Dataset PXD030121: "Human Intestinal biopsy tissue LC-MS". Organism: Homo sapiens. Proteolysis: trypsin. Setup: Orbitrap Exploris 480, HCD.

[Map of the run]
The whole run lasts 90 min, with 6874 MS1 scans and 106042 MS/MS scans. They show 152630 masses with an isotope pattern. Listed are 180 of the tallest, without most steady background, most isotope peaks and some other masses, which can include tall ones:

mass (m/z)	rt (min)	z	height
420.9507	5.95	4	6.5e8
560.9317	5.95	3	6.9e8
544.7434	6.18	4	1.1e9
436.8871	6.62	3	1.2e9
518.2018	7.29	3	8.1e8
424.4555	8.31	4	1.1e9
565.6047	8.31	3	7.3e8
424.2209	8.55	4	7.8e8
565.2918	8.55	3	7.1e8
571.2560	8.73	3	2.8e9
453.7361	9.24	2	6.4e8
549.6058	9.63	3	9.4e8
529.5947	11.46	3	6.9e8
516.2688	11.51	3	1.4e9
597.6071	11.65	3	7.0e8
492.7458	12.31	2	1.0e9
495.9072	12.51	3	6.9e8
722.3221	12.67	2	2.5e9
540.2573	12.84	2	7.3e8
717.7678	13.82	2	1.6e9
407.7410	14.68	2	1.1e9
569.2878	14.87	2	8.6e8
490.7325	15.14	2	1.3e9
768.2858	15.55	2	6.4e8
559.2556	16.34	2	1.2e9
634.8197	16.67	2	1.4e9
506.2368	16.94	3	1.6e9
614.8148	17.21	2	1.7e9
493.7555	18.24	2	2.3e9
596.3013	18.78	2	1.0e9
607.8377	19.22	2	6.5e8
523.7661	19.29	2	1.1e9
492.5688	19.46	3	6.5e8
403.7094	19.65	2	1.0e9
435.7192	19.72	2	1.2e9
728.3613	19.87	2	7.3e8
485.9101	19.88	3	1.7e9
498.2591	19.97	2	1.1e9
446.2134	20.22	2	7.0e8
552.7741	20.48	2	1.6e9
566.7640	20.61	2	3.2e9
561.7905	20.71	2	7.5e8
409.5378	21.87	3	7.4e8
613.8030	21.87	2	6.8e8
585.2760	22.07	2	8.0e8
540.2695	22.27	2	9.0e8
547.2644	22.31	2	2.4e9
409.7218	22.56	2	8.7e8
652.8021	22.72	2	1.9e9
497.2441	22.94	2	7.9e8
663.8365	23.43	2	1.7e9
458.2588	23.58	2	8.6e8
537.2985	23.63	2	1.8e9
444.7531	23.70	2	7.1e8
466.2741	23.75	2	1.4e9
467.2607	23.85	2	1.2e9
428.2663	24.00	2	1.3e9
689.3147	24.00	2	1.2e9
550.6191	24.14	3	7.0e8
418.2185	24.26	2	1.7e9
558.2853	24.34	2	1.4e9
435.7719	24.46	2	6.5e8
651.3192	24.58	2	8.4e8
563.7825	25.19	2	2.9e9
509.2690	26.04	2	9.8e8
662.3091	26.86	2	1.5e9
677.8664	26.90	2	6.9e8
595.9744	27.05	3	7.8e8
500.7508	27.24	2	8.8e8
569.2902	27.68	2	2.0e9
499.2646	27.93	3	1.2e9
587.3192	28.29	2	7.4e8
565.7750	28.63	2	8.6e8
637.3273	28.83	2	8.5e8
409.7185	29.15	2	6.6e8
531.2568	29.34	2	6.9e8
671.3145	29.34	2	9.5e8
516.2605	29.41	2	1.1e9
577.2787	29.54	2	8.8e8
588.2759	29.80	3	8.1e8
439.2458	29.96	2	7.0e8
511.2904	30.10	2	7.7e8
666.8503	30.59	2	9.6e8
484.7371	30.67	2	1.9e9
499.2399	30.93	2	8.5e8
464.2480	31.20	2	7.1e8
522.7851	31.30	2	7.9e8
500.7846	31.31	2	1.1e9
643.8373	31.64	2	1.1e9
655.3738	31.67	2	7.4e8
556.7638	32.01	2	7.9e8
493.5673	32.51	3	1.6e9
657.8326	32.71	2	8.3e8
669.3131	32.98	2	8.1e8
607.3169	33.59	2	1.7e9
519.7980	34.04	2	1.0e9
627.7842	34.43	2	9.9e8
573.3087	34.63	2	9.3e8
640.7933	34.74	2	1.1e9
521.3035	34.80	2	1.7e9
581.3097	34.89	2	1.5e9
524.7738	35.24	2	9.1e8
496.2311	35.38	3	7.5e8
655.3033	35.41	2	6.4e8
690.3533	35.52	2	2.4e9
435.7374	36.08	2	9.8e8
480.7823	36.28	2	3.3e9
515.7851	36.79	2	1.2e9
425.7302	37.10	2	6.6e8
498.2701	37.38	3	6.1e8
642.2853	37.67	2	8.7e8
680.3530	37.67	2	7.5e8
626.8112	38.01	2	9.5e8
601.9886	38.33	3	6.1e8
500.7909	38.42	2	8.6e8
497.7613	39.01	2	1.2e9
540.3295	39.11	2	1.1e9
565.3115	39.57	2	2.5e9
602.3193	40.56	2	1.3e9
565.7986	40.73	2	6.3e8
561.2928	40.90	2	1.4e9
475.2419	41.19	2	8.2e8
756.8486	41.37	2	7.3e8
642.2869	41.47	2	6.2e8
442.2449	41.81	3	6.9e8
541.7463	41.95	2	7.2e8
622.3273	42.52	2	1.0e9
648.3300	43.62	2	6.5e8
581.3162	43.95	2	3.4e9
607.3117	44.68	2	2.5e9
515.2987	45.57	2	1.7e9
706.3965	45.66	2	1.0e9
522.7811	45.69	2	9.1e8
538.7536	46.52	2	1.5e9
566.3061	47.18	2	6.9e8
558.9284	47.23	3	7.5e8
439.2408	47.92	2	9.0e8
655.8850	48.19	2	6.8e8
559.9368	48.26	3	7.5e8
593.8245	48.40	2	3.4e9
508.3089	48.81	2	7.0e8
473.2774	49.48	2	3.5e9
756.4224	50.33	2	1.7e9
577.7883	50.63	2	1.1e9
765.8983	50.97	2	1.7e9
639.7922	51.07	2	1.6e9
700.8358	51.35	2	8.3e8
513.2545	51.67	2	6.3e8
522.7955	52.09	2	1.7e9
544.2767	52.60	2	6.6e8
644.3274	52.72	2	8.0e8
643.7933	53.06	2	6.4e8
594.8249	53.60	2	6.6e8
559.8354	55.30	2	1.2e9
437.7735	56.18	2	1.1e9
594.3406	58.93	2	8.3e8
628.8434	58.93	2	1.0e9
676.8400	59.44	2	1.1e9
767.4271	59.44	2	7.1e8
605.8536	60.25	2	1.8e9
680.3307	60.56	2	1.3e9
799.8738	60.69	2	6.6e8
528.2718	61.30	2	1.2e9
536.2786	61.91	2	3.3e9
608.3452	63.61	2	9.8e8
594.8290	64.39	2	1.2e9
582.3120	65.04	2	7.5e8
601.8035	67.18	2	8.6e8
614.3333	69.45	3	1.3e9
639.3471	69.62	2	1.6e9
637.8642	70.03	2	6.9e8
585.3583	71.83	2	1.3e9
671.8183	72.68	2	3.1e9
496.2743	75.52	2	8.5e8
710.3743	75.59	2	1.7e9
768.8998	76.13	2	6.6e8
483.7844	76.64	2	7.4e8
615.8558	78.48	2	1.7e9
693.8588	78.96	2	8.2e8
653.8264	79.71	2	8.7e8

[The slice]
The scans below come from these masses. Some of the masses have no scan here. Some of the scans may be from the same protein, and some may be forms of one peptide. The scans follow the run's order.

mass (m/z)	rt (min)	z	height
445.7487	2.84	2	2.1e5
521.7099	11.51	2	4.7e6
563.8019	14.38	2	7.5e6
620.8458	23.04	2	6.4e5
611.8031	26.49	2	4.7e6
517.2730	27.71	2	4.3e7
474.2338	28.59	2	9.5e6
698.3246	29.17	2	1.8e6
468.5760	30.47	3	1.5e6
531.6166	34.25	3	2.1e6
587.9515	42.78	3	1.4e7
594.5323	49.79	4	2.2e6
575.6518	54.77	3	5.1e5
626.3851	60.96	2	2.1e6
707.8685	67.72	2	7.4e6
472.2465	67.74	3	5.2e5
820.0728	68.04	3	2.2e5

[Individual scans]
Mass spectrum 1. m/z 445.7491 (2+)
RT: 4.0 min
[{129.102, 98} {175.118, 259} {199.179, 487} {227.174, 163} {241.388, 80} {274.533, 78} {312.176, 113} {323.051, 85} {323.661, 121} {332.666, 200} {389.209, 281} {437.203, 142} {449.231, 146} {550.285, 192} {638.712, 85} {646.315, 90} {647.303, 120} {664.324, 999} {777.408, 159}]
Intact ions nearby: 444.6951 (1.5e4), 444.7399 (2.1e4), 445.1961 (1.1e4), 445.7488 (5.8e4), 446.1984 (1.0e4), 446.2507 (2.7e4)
Leading candidate: LLNTHHR
Confidence: 99%
Annotation:
664.324 y(5)
199.179 a(2)
389.209 y(6)(2+)
175.118 y(1)
332.666 y(5)(2+)
550.285 y(4)
227.174 b(2)
777.408 y(6)
449.231 y(3)
323.661 y(5)-18(2+)
647.303 y(5)-17
312.176 y(2)
646.315 y(5)-18

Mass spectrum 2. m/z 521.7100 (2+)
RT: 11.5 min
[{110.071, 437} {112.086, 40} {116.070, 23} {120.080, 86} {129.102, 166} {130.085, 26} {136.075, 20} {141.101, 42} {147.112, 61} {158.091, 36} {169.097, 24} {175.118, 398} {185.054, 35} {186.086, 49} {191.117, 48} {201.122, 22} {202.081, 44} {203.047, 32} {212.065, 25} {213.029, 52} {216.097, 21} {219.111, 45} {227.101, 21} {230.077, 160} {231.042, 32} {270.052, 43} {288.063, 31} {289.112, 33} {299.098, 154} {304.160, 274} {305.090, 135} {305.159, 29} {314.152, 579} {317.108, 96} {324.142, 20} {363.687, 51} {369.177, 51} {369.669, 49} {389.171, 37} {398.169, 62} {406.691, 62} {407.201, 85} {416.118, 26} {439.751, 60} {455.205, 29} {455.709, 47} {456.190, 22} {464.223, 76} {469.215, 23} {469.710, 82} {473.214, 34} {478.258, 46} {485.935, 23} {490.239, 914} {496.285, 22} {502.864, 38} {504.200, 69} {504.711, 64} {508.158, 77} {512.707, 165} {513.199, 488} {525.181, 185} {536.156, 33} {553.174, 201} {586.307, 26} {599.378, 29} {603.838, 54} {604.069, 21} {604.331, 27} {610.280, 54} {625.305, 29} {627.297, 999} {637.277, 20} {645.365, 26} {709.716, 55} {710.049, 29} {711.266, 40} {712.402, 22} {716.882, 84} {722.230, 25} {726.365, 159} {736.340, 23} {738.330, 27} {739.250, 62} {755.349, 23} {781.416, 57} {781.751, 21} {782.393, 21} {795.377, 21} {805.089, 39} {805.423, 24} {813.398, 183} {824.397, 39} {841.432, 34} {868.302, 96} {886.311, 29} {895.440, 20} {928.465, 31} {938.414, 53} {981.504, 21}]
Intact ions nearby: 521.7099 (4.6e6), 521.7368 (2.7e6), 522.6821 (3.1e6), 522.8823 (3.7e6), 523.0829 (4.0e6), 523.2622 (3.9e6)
Leading candidate: C(pyrocam)SGQHWER
Confidence: 75%
Annotation:
627.297 y(4)
490.239 y(3)
314.152 y(4)(2+)
513.199 parent-17(2+)
110.071 Imm-H
175.118 y(1)
304.160 y(2)
553.174 b(5)
525.181 a(5)
512.707 parent-18(2+)
868.302 b(7)
406.691 y(6)(2+)
739.250 b(6)
213.029 b(2)-18
369.177 y(5)-18(2+)
186.086 int GQ
369.669 y(5)-17(2+)
270.052 b(3)-18
711.266 a(6)
112.086 Imm-R-17
158.091 y(1)-17
473.214 y(3)-17
536.156 b(5)-17
231.042 b(2)
203.047 a(2)
288.063 b(3)
738.330 y(5)-17
416.118 b(4)
722.230 b(6)-17
755.349 y(5)
324.142 int HW

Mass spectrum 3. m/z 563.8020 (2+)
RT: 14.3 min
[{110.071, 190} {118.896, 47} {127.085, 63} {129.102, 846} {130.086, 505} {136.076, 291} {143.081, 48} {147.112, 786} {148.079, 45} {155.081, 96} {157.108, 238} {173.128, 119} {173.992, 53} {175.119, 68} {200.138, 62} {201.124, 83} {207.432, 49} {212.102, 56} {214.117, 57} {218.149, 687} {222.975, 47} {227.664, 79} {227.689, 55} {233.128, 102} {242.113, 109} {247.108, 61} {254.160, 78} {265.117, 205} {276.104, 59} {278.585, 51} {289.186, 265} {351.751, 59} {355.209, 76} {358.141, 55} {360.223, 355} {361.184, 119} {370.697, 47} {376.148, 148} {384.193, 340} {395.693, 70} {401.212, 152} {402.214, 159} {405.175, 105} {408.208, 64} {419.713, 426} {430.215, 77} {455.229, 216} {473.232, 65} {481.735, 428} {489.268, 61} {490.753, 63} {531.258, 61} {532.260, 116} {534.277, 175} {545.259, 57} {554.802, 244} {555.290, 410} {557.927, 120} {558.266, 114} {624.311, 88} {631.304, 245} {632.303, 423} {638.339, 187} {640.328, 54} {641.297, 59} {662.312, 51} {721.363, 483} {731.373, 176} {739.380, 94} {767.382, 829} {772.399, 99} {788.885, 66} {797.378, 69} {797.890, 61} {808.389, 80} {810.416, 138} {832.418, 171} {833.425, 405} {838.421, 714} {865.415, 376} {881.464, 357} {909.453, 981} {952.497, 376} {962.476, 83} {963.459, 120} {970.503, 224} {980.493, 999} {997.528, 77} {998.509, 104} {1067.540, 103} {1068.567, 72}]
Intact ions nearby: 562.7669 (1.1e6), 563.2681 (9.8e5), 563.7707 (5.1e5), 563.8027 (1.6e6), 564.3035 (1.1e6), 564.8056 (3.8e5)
Leading candidate: RPTPWEAAAK
Confidence: 99%
Annotation:
980.493 b(9)
909.453 b(8)
129.102 y(1)-18
767.382 b(6)
147.112 y(1)
838.421 b(7)
218.149 y(2)
130.086 y(1)-17
419.713 b(7)(2+)
555.290 parent-17(2+)
952.497 y(9)-18
881.464 a(8)
360.223 y(4)
384.193 b(6)(2+)
289.186 y(3)
554.802 parent-18(2+)
970.503 y(9)
455.229 b(8)(2+)
638.339 b(5)
963.459 b(9)-17
772.399 y(7)
962.476 b(9)-18
201.124 y(2)-17
254.160 b(2)
355.209 b(3)
490.753 b(9)(2+)
200.138 y(2)-18
489.268 y(5)
214.117 int AAA
143.081 int AA

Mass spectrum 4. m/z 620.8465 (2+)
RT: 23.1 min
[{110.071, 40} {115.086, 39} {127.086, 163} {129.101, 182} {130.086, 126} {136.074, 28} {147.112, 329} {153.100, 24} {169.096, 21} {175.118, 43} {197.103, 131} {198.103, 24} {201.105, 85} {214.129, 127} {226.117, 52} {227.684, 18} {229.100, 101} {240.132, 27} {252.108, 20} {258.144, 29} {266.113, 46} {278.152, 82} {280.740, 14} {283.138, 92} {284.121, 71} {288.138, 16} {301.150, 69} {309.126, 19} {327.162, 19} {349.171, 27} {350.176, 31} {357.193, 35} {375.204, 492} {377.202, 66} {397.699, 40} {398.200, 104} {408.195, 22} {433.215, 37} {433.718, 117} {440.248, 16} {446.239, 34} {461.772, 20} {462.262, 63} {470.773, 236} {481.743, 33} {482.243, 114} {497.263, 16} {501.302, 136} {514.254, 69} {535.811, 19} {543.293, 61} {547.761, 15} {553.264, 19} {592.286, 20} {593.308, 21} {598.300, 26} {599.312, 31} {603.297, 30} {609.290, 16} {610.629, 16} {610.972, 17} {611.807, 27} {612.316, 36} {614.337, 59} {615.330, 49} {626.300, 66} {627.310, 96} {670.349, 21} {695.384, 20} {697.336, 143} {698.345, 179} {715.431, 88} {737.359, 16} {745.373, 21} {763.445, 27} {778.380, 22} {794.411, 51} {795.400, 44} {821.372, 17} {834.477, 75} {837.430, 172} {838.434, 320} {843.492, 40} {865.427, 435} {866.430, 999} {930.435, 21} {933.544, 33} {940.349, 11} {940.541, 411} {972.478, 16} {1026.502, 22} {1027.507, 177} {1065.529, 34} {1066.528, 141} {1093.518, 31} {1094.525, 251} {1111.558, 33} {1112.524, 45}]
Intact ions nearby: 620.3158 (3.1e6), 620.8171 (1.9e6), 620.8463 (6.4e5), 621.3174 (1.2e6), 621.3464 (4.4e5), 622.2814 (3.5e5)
Leading candidate: EK(carb)PQTLPSAVK
Confidence: 85%
Annotation:
940.541 y(9)
147.112 y(1)
470.773 y(9)(2+)
129.101 y(1)-18
837.430 b(7)
501.302 y(5)
130.086 y(1)-17
398.200 b(3)
627.310 b(5)
283.138 b(2)-18
715.431 y(7)
284.121 b(2)-17
301.150 b(2)
462.262 y(9)-17(2+)
843.492 y(8)
599.312 a(5)
258.144 int SAV
240.132 int SAV-18
461.772 y(9)-18(2+)
327.162 int PQT
440.248 int PQTL
609.290 b(5)-18

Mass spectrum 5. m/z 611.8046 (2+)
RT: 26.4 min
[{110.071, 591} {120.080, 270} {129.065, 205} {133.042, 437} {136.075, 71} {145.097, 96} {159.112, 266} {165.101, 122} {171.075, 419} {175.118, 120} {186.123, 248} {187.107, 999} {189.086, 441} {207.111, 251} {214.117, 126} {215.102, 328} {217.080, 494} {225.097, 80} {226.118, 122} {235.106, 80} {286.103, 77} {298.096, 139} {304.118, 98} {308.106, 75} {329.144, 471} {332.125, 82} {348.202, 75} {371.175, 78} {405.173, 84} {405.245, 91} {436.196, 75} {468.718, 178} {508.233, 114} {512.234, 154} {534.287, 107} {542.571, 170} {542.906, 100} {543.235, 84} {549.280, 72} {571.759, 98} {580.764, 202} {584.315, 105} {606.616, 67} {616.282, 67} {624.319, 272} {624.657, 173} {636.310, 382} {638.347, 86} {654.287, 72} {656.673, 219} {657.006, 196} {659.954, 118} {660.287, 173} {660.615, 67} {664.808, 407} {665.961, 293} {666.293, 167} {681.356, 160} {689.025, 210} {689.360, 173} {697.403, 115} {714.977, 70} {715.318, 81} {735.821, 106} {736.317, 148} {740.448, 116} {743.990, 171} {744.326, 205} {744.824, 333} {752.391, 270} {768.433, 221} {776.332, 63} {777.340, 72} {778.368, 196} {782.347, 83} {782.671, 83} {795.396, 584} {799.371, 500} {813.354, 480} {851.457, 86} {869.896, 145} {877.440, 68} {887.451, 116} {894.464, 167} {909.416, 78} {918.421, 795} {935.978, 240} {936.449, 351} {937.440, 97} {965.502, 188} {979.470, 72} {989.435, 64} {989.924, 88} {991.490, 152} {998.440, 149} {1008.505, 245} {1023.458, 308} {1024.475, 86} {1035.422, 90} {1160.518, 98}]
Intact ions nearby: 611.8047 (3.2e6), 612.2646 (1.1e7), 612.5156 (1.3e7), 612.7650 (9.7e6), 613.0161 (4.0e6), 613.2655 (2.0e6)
Leading candidate: DVNVNFEK(carb)SK
Confidence: 45%
Runners-up: DVNVNFEKSK(carb) (45%)
Localization is not certain.
Annotation, assuming the first:
187.107 a(2)
795.396 y(6)
329.144 b(3)
215.102 b(2)
120.080 Imm-F
1008.505 y(8)
778.368 y(6)-17
894.464 y(7)
681.356 y(5)
534.287 y(4)
405.245 y(3)
877.440 y(7)-17

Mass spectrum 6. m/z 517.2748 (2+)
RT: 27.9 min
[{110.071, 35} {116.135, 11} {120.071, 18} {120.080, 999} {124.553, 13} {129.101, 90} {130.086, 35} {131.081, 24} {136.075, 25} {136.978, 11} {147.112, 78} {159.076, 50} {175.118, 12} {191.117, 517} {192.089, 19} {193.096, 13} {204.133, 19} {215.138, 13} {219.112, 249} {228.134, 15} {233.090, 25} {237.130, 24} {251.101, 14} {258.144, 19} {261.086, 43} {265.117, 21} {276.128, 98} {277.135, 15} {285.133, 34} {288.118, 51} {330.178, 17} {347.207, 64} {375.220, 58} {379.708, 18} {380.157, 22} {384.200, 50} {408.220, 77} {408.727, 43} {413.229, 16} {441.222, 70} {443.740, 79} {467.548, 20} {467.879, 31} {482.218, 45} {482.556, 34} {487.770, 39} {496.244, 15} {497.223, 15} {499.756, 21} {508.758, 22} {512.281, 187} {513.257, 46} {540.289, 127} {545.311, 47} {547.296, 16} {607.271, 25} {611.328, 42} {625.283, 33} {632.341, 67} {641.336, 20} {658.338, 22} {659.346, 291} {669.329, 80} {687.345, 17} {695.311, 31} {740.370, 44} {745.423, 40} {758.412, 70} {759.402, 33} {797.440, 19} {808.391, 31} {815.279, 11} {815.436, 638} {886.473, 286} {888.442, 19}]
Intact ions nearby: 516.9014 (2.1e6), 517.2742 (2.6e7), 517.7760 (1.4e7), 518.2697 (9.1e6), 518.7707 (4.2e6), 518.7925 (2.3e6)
Leading candidate: FAGVFHVEK
Confidence: 99%
Annotation:
120.080 Imm-F
815.436 y(7)
191.117 a(2)
659.346 y(5)
886.473 y(8)
219.112 b(2)
512.281 y(4)
129.101 y(1)-18
443.740 y(8)(2+)
147.112 y(1)
408.220 y(7)(2+)
441.222 int GVFH
758.412 y(6)
375.220 y(3)
384.200 int VFH
130.086 y(1)-17
110.071 Imm-H
285.133 int FH
508.758 parent-17(2+)
641.336 y(5)-18
258.144 y(2)-18
330.178 y(5)(2+)
228.134 int AGV

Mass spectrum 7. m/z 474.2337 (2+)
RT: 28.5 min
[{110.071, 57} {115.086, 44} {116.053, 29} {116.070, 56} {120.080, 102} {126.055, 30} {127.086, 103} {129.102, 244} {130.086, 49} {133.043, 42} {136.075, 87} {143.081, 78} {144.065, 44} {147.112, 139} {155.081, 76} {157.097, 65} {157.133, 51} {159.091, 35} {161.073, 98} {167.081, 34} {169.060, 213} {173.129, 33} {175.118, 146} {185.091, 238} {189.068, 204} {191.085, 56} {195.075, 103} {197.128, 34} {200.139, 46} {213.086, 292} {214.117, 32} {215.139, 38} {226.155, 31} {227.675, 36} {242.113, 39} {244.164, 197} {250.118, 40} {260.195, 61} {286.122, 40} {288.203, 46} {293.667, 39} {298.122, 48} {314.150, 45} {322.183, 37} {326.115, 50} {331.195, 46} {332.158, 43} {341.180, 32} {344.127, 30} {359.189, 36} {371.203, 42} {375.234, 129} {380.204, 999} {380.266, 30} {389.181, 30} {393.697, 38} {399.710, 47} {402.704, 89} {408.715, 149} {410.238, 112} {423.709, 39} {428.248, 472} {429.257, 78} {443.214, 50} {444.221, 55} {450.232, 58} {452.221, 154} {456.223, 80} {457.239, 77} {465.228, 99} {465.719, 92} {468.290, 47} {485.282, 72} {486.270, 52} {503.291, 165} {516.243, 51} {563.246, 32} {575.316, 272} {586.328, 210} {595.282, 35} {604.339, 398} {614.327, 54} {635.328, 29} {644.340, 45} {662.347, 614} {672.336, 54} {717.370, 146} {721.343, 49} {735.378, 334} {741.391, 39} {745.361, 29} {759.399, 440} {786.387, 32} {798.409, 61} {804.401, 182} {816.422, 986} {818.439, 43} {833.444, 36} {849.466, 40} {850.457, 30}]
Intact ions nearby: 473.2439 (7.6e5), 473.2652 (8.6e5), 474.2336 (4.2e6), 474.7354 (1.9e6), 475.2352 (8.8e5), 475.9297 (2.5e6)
Leading candidate: MGPSFPSPK
Confidence: 99%
Annotation:
380.204 y(7)(2+)
816.422 y(8)
662.347 y(6)
428.248 y(4)
759.399 y(7)
575.316 y(5)
129.102 y(1)-18
185.091 int PS
189.068 b(2)
244.164 y(2)
408.715 y(8)(2+)
147.112 y(1)
410.238 y(4)-18
127.086 int GP-28
120.080 Imm-F
465.228 parent-18(2+)
161.073 a(2)
465.719 parent-17(2+)
155.081 int GP
157.097 int PS-28
798.409 y(8)-18
516.243 int PSFPS
130.086 y(1)-17
399.710 y(8)-18(2+)
331.195 y(3)
314.150 int PSF-18
644.340 y(6)-18
332.158 int PSF
286.122 b(3)
242.113 int GPS
741.391 y(7)-18
167.081 int PS-18
226.155 y(2)-18
389.181 int GPSF

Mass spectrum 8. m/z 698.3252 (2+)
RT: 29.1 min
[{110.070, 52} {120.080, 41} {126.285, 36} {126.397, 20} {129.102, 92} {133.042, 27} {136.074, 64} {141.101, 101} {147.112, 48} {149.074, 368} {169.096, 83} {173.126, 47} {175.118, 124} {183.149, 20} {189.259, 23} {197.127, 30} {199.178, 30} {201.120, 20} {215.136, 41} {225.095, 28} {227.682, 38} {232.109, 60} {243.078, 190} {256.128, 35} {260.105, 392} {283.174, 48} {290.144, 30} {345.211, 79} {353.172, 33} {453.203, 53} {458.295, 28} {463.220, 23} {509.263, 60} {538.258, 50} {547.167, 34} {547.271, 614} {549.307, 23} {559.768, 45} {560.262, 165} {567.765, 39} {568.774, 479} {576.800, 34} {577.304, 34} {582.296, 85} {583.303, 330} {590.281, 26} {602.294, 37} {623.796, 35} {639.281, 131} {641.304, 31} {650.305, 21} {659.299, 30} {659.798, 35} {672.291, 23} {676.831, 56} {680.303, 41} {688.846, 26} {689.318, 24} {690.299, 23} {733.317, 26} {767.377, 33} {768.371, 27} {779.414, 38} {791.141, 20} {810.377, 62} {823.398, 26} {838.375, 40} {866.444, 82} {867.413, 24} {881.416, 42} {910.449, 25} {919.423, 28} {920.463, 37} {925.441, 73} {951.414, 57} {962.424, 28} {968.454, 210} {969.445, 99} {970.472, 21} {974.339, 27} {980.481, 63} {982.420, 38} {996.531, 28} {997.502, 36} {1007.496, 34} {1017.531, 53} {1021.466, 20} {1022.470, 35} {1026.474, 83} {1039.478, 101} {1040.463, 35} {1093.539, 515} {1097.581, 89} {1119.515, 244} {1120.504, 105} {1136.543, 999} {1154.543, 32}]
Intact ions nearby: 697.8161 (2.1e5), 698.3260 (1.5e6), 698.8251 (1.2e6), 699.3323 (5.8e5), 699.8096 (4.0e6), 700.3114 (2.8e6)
Leading candidate: MQPASAK(carb)WYDR
Confidence: 90%
Annotation:
1136.543 y(9)
568.774 y(9)(2+)
260.105 b(2)
1119.515 y(9)-17
968.454 y(7)
243.078 b(2)-17
560.262 y(9)-17(2+)
639.281 y(4)
175.118 y(1)
141.101 int PA-28
1039.478 y(8)
169.096 int PA
925.441 b(8)-18
136.074 Imm-Y
810.377 y(5)
232.109 a(2)
951.414 y(7)-17
453.203 y(3)
559.768 y(9)-18(2+)
881.416 y(6)
623.796 y(10)-18(2+)
256.128 int PAS
1022.470 y(8)-17
290.144 y(2)
689.318 parent-18(2+)
463.220 b(8)-18(2+)
1021.466 y(8)-18

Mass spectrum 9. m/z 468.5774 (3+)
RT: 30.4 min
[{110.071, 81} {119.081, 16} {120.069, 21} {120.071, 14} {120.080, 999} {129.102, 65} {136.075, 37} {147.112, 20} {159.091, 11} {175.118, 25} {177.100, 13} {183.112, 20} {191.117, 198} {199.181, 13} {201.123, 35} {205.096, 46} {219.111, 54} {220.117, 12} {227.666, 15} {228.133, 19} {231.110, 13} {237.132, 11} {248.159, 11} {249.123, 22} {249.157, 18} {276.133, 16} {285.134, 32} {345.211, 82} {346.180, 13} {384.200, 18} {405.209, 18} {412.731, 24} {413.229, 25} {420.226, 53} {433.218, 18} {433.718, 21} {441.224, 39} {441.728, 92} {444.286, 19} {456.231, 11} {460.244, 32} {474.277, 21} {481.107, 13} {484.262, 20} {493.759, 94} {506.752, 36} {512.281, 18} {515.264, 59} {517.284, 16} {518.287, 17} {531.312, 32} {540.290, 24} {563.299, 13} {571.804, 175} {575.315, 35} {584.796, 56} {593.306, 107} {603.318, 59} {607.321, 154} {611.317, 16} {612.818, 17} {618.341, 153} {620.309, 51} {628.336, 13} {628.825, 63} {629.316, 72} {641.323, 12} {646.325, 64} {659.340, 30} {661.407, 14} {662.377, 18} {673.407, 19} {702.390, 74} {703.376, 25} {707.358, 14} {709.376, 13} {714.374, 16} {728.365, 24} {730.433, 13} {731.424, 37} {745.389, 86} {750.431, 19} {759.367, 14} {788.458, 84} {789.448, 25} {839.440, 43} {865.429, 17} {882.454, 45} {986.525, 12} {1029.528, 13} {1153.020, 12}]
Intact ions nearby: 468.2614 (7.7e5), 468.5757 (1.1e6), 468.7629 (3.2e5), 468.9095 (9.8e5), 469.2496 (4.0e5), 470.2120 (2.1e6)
Relative to scan 6, this peptide measures about 370.18 Da heavier. Shared peaks include that scan's b(2). Moved by the same mass, divided by the ion's charge: that scan's y(1) to 517.284 (y(4) here), y(3) to 745.389 (y(6) here), y(4) to 882.454 (y(7) here), y(5) to 1029.528 (y(8) here), y(5)(2+) to 515.264 (y(8)(2+) here).
Leading candidate: FAGVFHVEK(carb)NGR
Confidence: 80%
Annotation:
120.080 Imm-F
191.117 a(2)
593.306 y(10)(2+)
441.728 y(7)(2+)
745.389 y(6)
110.071 Imm-H
646.325 y(5)
628.825 y(11)(2+)
515.264 y(8)(2+)
584.796 y(10)-17(2+)
219.111 b(2)
620.309 y(11)-17(2+)
882.454 y(7)
441.224 int GVFH
506.752 y(8)-17(2+)
285.134 int FH
659.340 b(6)
175.118 y(1)
728.365 y(6)-17
228.133 int AGV
384.200 int VFH
433.218 y(7)-17(2+)
865.429 y(7)-17
276.133 b(3)
517.284 y(4)
346.180 y(3)
1029.528 y(8)
641.323 b(6)-18
237.132 int HV

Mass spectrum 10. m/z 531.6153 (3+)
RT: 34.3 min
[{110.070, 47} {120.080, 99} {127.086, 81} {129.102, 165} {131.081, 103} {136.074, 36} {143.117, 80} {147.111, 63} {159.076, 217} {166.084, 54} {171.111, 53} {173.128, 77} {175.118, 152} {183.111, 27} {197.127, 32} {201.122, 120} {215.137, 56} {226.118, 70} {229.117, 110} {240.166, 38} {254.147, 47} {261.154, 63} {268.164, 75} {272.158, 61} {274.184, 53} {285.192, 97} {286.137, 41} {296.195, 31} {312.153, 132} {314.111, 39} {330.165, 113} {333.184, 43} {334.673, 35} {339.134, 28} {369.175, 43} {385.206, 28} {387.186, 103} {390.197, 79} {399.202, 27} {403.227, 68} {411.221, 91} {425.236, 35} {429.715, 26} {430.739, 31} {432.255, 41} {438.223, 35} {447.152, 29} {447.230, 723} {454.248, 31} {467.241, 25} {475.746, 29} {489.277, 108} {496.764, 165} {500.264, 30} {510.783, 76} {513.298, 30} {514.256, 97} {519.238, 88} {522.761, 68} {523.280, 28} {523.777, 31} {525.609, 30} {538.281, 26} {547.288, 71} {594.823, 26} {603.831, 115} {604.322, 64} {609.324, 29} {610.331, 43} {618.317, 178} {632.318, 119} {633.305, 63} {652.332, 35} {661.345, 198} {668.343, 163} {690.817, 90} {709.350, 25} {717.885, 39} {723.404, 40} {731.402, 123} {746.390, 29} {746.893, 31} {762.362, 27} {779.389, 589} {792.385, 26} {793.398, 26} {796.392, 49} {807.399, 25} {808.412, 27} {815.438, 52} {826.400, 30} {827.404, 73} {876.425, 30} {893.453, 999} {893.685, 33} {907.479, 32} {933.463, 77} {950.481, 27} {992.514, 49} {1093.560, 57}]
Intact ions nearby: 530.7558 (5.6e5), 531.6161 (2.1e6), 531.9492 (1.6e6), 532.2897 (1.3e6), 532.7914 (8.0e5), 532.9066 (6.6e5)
Leading candidate: TGLDLTVPQHQEVR
Confidence: 99%
Annotation:
893.453 y(7)
447.230 y(7)(2+)
779.389 y(6)-17
159.076 b(2)
661.345 y(11)(2+)
496.764 y(8)(2+)
668.343 y(5)
175.118 y(1)
312.153 int DLT-18
201.122 int TV
603.831 y(10)(2+)
330.165 int DLT
229.117 int LD
131.081 a(2)
387.186 b(4)
514.256 y(4)-17
143.117 int GL-28
390.197 y(6)-17(2+)
173.128 int TV-28
547.288 y(9)(2+)
226.118 int PQ
403.227 y(3)
272.158 b(3)
1093.560 y(9)
215.137 int LT
274.184 y(2)
171.111 int GL
796.392 y(6)
992.514 y(8)
110.070 Imm-H
254.147 b(3)-18
369.175 b(4)-18
286.137 int GLD
717.885 y(12)(2+)
438.223 y(7)-18(2+)
334.673 y(5)(2+)
652.332 y(11)-18(2+)
907.479 b(9)-18
197.127 int VP
746.893 y(13)(2+) iso1
500.264 b(5)
876.425 y(7)-17
525.609 parent-18(3+)
746.390 y(13)(2+)
183.111 int TV-18
538.281 y(9)-18(2+)
594.823 y(10)-18(2+)

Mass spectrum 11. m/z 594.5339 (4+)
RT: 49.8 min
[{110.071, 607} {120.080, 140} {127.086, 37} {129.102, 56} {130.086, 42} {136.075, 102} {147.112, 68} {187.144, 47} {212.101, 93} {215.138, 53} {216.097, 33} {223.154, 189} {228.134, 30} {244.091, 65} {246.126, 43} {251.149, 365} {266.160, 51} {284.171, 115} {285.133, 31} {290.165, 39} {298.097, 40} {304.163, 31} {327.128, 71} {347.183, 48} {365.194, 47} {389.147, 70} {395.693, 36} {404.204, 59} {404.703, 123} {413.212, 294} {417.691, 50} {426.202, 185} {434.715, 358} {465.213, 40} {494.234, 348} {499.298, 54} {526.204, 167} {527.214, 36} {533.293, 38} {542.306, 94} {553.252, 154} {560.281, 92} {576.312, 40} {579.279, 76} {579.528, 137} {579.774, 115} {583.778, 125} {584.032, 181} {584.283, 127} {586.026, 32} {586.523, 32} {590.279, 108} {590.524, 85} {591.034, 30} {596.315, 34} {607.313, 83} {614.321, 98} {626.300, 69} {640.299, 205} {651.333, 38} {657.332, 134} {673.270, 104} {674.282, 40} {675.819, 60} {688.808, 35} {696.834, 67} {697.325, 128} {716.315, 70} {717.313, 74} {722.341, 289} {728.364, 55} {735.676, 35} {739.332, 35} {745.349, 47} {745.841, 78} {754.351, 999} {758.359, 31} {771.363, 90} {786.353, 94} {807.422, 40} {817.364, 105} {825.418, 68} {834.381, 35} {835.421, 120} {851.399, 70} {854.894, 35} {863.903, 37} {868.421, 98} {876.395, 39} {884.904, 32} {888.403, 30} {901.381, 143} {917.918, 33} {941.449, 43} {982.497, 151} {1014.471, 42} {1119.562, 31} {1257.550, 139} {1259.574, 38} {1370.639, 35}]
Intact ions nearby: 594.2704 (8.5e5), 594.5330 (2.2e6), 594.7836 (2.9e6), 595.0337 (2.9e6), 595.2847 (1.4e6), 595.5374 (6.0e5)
Leading candidate: HLNEIDLFHC(cam)IDPNDSK(carb)HK
Confidence: 55%
Annotation:
754.351 b(12)(2+)
110.071 Imm-H
251.149 b(2)
434.715 y(7)(2+)
494.234 b(4)
722.341 b(6)
640.299 b(10)(2+)
223.154 a(2)
426.202 y(7)-17(2+)
526.204 int HC(cam)ID
982.497 b(8)
120.080 Imm-F
657.332 y(5)
697.325 y(11)(2+)
835.421 b(7)
284.171 y(2)
590.279 y(14)(3+)
868.421 y(7)
542.306 y(4)
212.101 int PN
560.281 b(9)(2+)
771.363 y(6)
607.313 b(5)
745.841 b(12)-17(2+)
327.128 int DPN
851.399 y(7)-17
389.147 int C(cam)ID
147.112 y(1)
696.834 b(11)(2+)
244.091 int NE
129.102 y(1)-18
266.160 y(2)-18
347.183 b(3)-18
745.349 b(12)-18(2+)
365.194 b(3)
941.449 y(15)(2+)
130.086 y(1)-17
298.097 int HC(cam)
465.213 y(11)(3+)
876.395 y(14)-17(2+)
688.808 y(11)-17(2+)
216.097 int NE-28
884.904 y(14)(2+)
285.133 int FH
1119.562 b(9)
304.163 b(5)(2+)
228.134 int LN

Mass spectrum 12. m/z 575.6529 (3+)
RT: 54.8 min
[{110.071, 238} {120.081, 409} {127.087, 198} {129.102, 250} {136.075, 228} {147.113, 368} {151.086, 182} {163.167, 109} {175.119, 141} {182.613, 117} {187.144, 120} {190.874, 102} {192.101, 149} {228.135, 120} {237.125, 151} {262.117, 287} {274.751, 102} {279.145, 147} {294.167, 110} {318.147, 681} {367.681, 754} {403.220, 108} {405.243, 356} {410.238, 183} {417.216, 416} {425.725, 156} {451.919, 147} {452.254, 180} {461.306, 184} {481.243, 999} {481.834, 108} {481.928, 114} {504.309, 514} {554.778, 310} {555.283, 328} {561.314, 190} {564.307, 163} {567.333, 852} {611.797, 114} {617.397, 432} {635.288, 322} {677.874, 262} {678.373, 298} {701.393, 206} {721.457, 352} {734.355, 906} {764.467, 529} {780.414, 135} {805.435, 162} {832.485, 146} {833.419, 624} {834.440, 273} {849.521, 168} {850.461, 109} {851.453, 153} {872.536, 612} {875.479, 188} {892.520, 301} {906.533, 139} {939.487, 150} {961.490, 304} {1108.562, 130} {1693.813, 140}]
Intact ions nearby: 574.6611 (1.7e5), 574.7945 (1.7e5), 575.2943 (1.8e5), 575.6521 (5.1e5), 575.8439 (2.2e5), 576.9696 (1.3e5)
Leading candidate: HRPEDVVQFLVSK(carb)K
Confidence: 90%
Annotation:
481.243 b(8)(2+)
734.355 b(6)
367.681 b(6)(2+)
318.147 b(5)(2+)
833.419 b(7)
764.467 y(6)
504.309 y(4)
617.397 y(5)
417.216 b(7)(2+)
120.081 Imm-F
147.113 y(1)
405.243 y(3)
555.283 b(9)(2+) iso1
635.288 b(5)
554.778 b(9)(2+)
961.490 b(8)
892.520 y(7)
129.102 y(1)-18
110.071 Imm-H
1108.562 b(9)
228.135 int VQ
294.167 b(2)

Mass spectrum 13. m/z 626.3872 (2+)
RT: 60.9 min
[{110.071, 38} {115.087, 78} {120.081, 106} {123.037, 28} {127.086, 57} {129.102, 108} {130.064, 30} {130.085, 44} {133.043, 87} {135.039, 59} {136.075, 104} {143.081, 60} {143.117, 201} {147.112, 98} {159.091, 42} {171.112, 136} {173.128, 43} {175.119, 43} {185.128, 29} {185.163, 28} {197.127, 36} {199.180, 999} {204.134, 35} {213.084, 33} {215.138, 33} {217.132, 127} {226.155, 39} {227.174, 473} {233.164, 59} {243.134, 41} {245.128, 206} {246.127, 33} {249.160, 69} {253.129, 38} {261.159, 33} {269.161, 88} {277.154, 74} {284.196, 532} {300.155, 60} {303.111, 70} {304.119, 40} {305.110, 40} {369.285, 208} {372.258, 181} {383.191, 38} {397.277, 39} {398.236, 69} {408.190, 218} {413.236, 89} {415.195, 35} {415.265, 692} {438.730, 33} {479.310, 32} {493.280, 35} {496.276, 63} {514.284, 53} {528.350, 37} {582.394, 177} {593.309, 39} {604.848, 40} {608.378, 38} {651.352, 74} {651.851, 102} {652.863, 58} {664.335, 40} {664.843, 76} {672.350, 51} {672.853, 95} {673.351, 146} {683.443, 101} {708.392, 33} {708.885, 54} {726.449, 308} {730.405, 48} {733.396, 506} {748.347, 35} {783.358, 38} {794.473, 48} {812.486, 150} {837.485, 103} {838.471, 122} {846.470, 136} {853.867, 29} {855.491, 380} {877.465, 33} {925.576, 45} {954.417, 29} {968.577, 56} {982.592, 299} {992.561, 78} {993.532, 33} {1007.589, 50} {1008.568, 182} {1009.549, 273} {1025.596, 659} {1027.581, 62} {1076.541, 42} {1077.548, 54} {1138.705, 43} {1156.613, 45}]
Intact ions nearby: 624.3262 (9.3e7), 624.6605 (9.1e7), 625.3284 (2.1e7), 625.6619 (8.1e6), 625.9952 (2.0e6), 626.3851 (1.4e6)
Leading candidate: LLGIETPLPK(carb)K
Confidence: 90%
Annotation:
199.180 a(2)
415.265 y(3)
1025.596 y(9)
284.196 b(3)
227.174 b(2)
855.491 y(7)
726.449 y(6)
369.285 a(4)
143.117 int LG-28
1008.568 y(9)-17
171.112 int LG
838.471 y(7)-17
129.102 y(1)-18
837.485 y(7)-18
147.112 y(1)
413.236 int LGIE
269.161 int PK(carb)
398.236 y(3)-17
300.155 int GIE
968.577 y(8)
1007.589 y(9)-18
130.085 y(1)-17
243.134 int IE
397.277 b(4)
608.378 y(5)-17
528.350 y(4)
215.138 int IE-28

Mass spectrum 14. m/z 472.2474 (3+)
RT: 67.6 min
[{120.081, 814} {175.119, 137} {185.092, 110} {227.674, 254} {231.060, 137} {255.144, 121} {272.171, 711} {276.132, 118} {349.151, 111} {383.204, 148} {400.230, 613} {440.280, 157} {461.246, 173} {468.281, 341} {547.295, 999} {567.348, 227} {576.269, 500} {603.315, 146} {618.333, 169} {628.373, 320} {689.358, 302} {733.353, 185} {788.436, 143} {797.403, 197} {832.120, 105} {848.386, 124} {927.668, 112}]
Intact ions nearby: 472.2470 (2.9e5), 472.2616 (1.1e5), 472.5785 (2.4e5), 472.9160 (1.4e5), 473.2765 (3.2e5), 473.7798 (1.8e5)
Leading candidate: SPLGLVDDAFQPR
Confidence: 99%
Annotation:
547.295 y(4)
120.081 Imm-F
272.171 y(2)
400.230 y(3)
468.281 b(5)
567.348 b(6)
797.403 b(8)
733.353 y(6)
618.333 y(5)
383.204 y(3)-17
175.119 y(1)
231.060 int DD
848.386 y(7)
255.144 y(2)-17
276.132 int FQ
185.092 b(2)

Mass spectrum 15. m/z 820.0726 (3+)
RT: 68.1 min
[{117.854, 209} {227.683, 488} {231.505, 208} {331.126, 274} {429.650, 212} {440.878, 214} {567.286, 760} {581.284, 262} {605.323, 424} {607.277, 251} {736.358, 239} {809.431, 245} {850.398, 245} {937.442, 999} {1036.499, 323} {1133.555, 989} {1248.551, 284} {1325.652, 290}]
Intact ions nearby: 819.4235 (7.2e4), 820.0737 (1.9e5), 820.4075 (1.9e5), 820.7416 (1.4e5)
Leading candidate: LPSVPTVDSVSQDPVSNMSITER
Confidence: 90%
Annotation:
937.442 y(8)
1133.555 y(10)
567.286 y(10)(2+)
605.323 y(5)
1036.499 y(9)
1325.652 b(13)
331.126 int SQD
809.431 b(8)
850.398 y(7)
736.358 y(6)

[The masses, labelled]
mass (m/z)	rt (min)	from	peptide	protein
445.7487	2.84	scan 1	LLNTHHR	SDF2L1
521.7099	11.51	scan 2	C(pyrocam)SGQHWER (uncertain)	SDF2L1, if the peptide is right
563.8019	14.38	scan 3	RPTPWEAAAK	SYNPO2
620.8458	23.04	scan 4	EK(carb)PQTLPSAVK	PPP1R8
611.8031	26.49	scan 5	DVNVNFEK(carb)SK (site uncertain)	PTGES3
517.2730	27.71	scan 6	FAGVFHVEK	CD44
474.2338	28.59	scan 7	MGPSFPSPK	NECTIN2
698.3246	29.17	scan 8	MQPASAK(carb)WYDR	PTGES3
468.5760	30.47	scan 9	FAGVFHVEK(carb)NGR (uncertain)	CD44, if the peptide is right
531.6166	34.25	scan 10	TGLDLTVPQHQEVR	HS1BP3
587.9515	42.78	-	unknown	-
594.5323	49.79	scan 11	HLNEIDLFHC(cam)IDPNDSK(carb)HK (uncertain)	PTGES3, if the peptide is right
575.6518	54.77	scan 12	HRPEDVVQFLVSK(carb)K	HS1BP3
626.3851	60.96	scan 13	LLGIETPLPK(carb)K	ICAM1
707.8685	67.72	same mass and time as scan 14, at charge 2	SPLGLVDDAFQPR	SYNPO2
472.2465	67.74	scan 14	SPLGLVDDAFQPR	SYNPO2
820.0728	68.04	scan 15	LPSVPTVDSVSQDPVSNMSITER	LRBA

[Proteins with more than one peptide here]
- Scans 3 and 14: 2 peptides of Isoform 2 of Synaptopodin-2 (SYNPO2, Q9UMS6-2). These scans cover residues 1128-1150 of its 1261 residues.
- Scans 5 and 8: 2 peptides of Prostaglandin E synthase 3 (PTGES3, Q15185). These scans cover residues 1-11 and 26-35 of its 160 residues. Scan 11 may belong here too.
- Scans 10 and 12: 2 peptides of HCLS1-binding protein 3 (HS1BP3, Q53T59). These scans cover residues 18-31 and 57-70 of its 392 residues.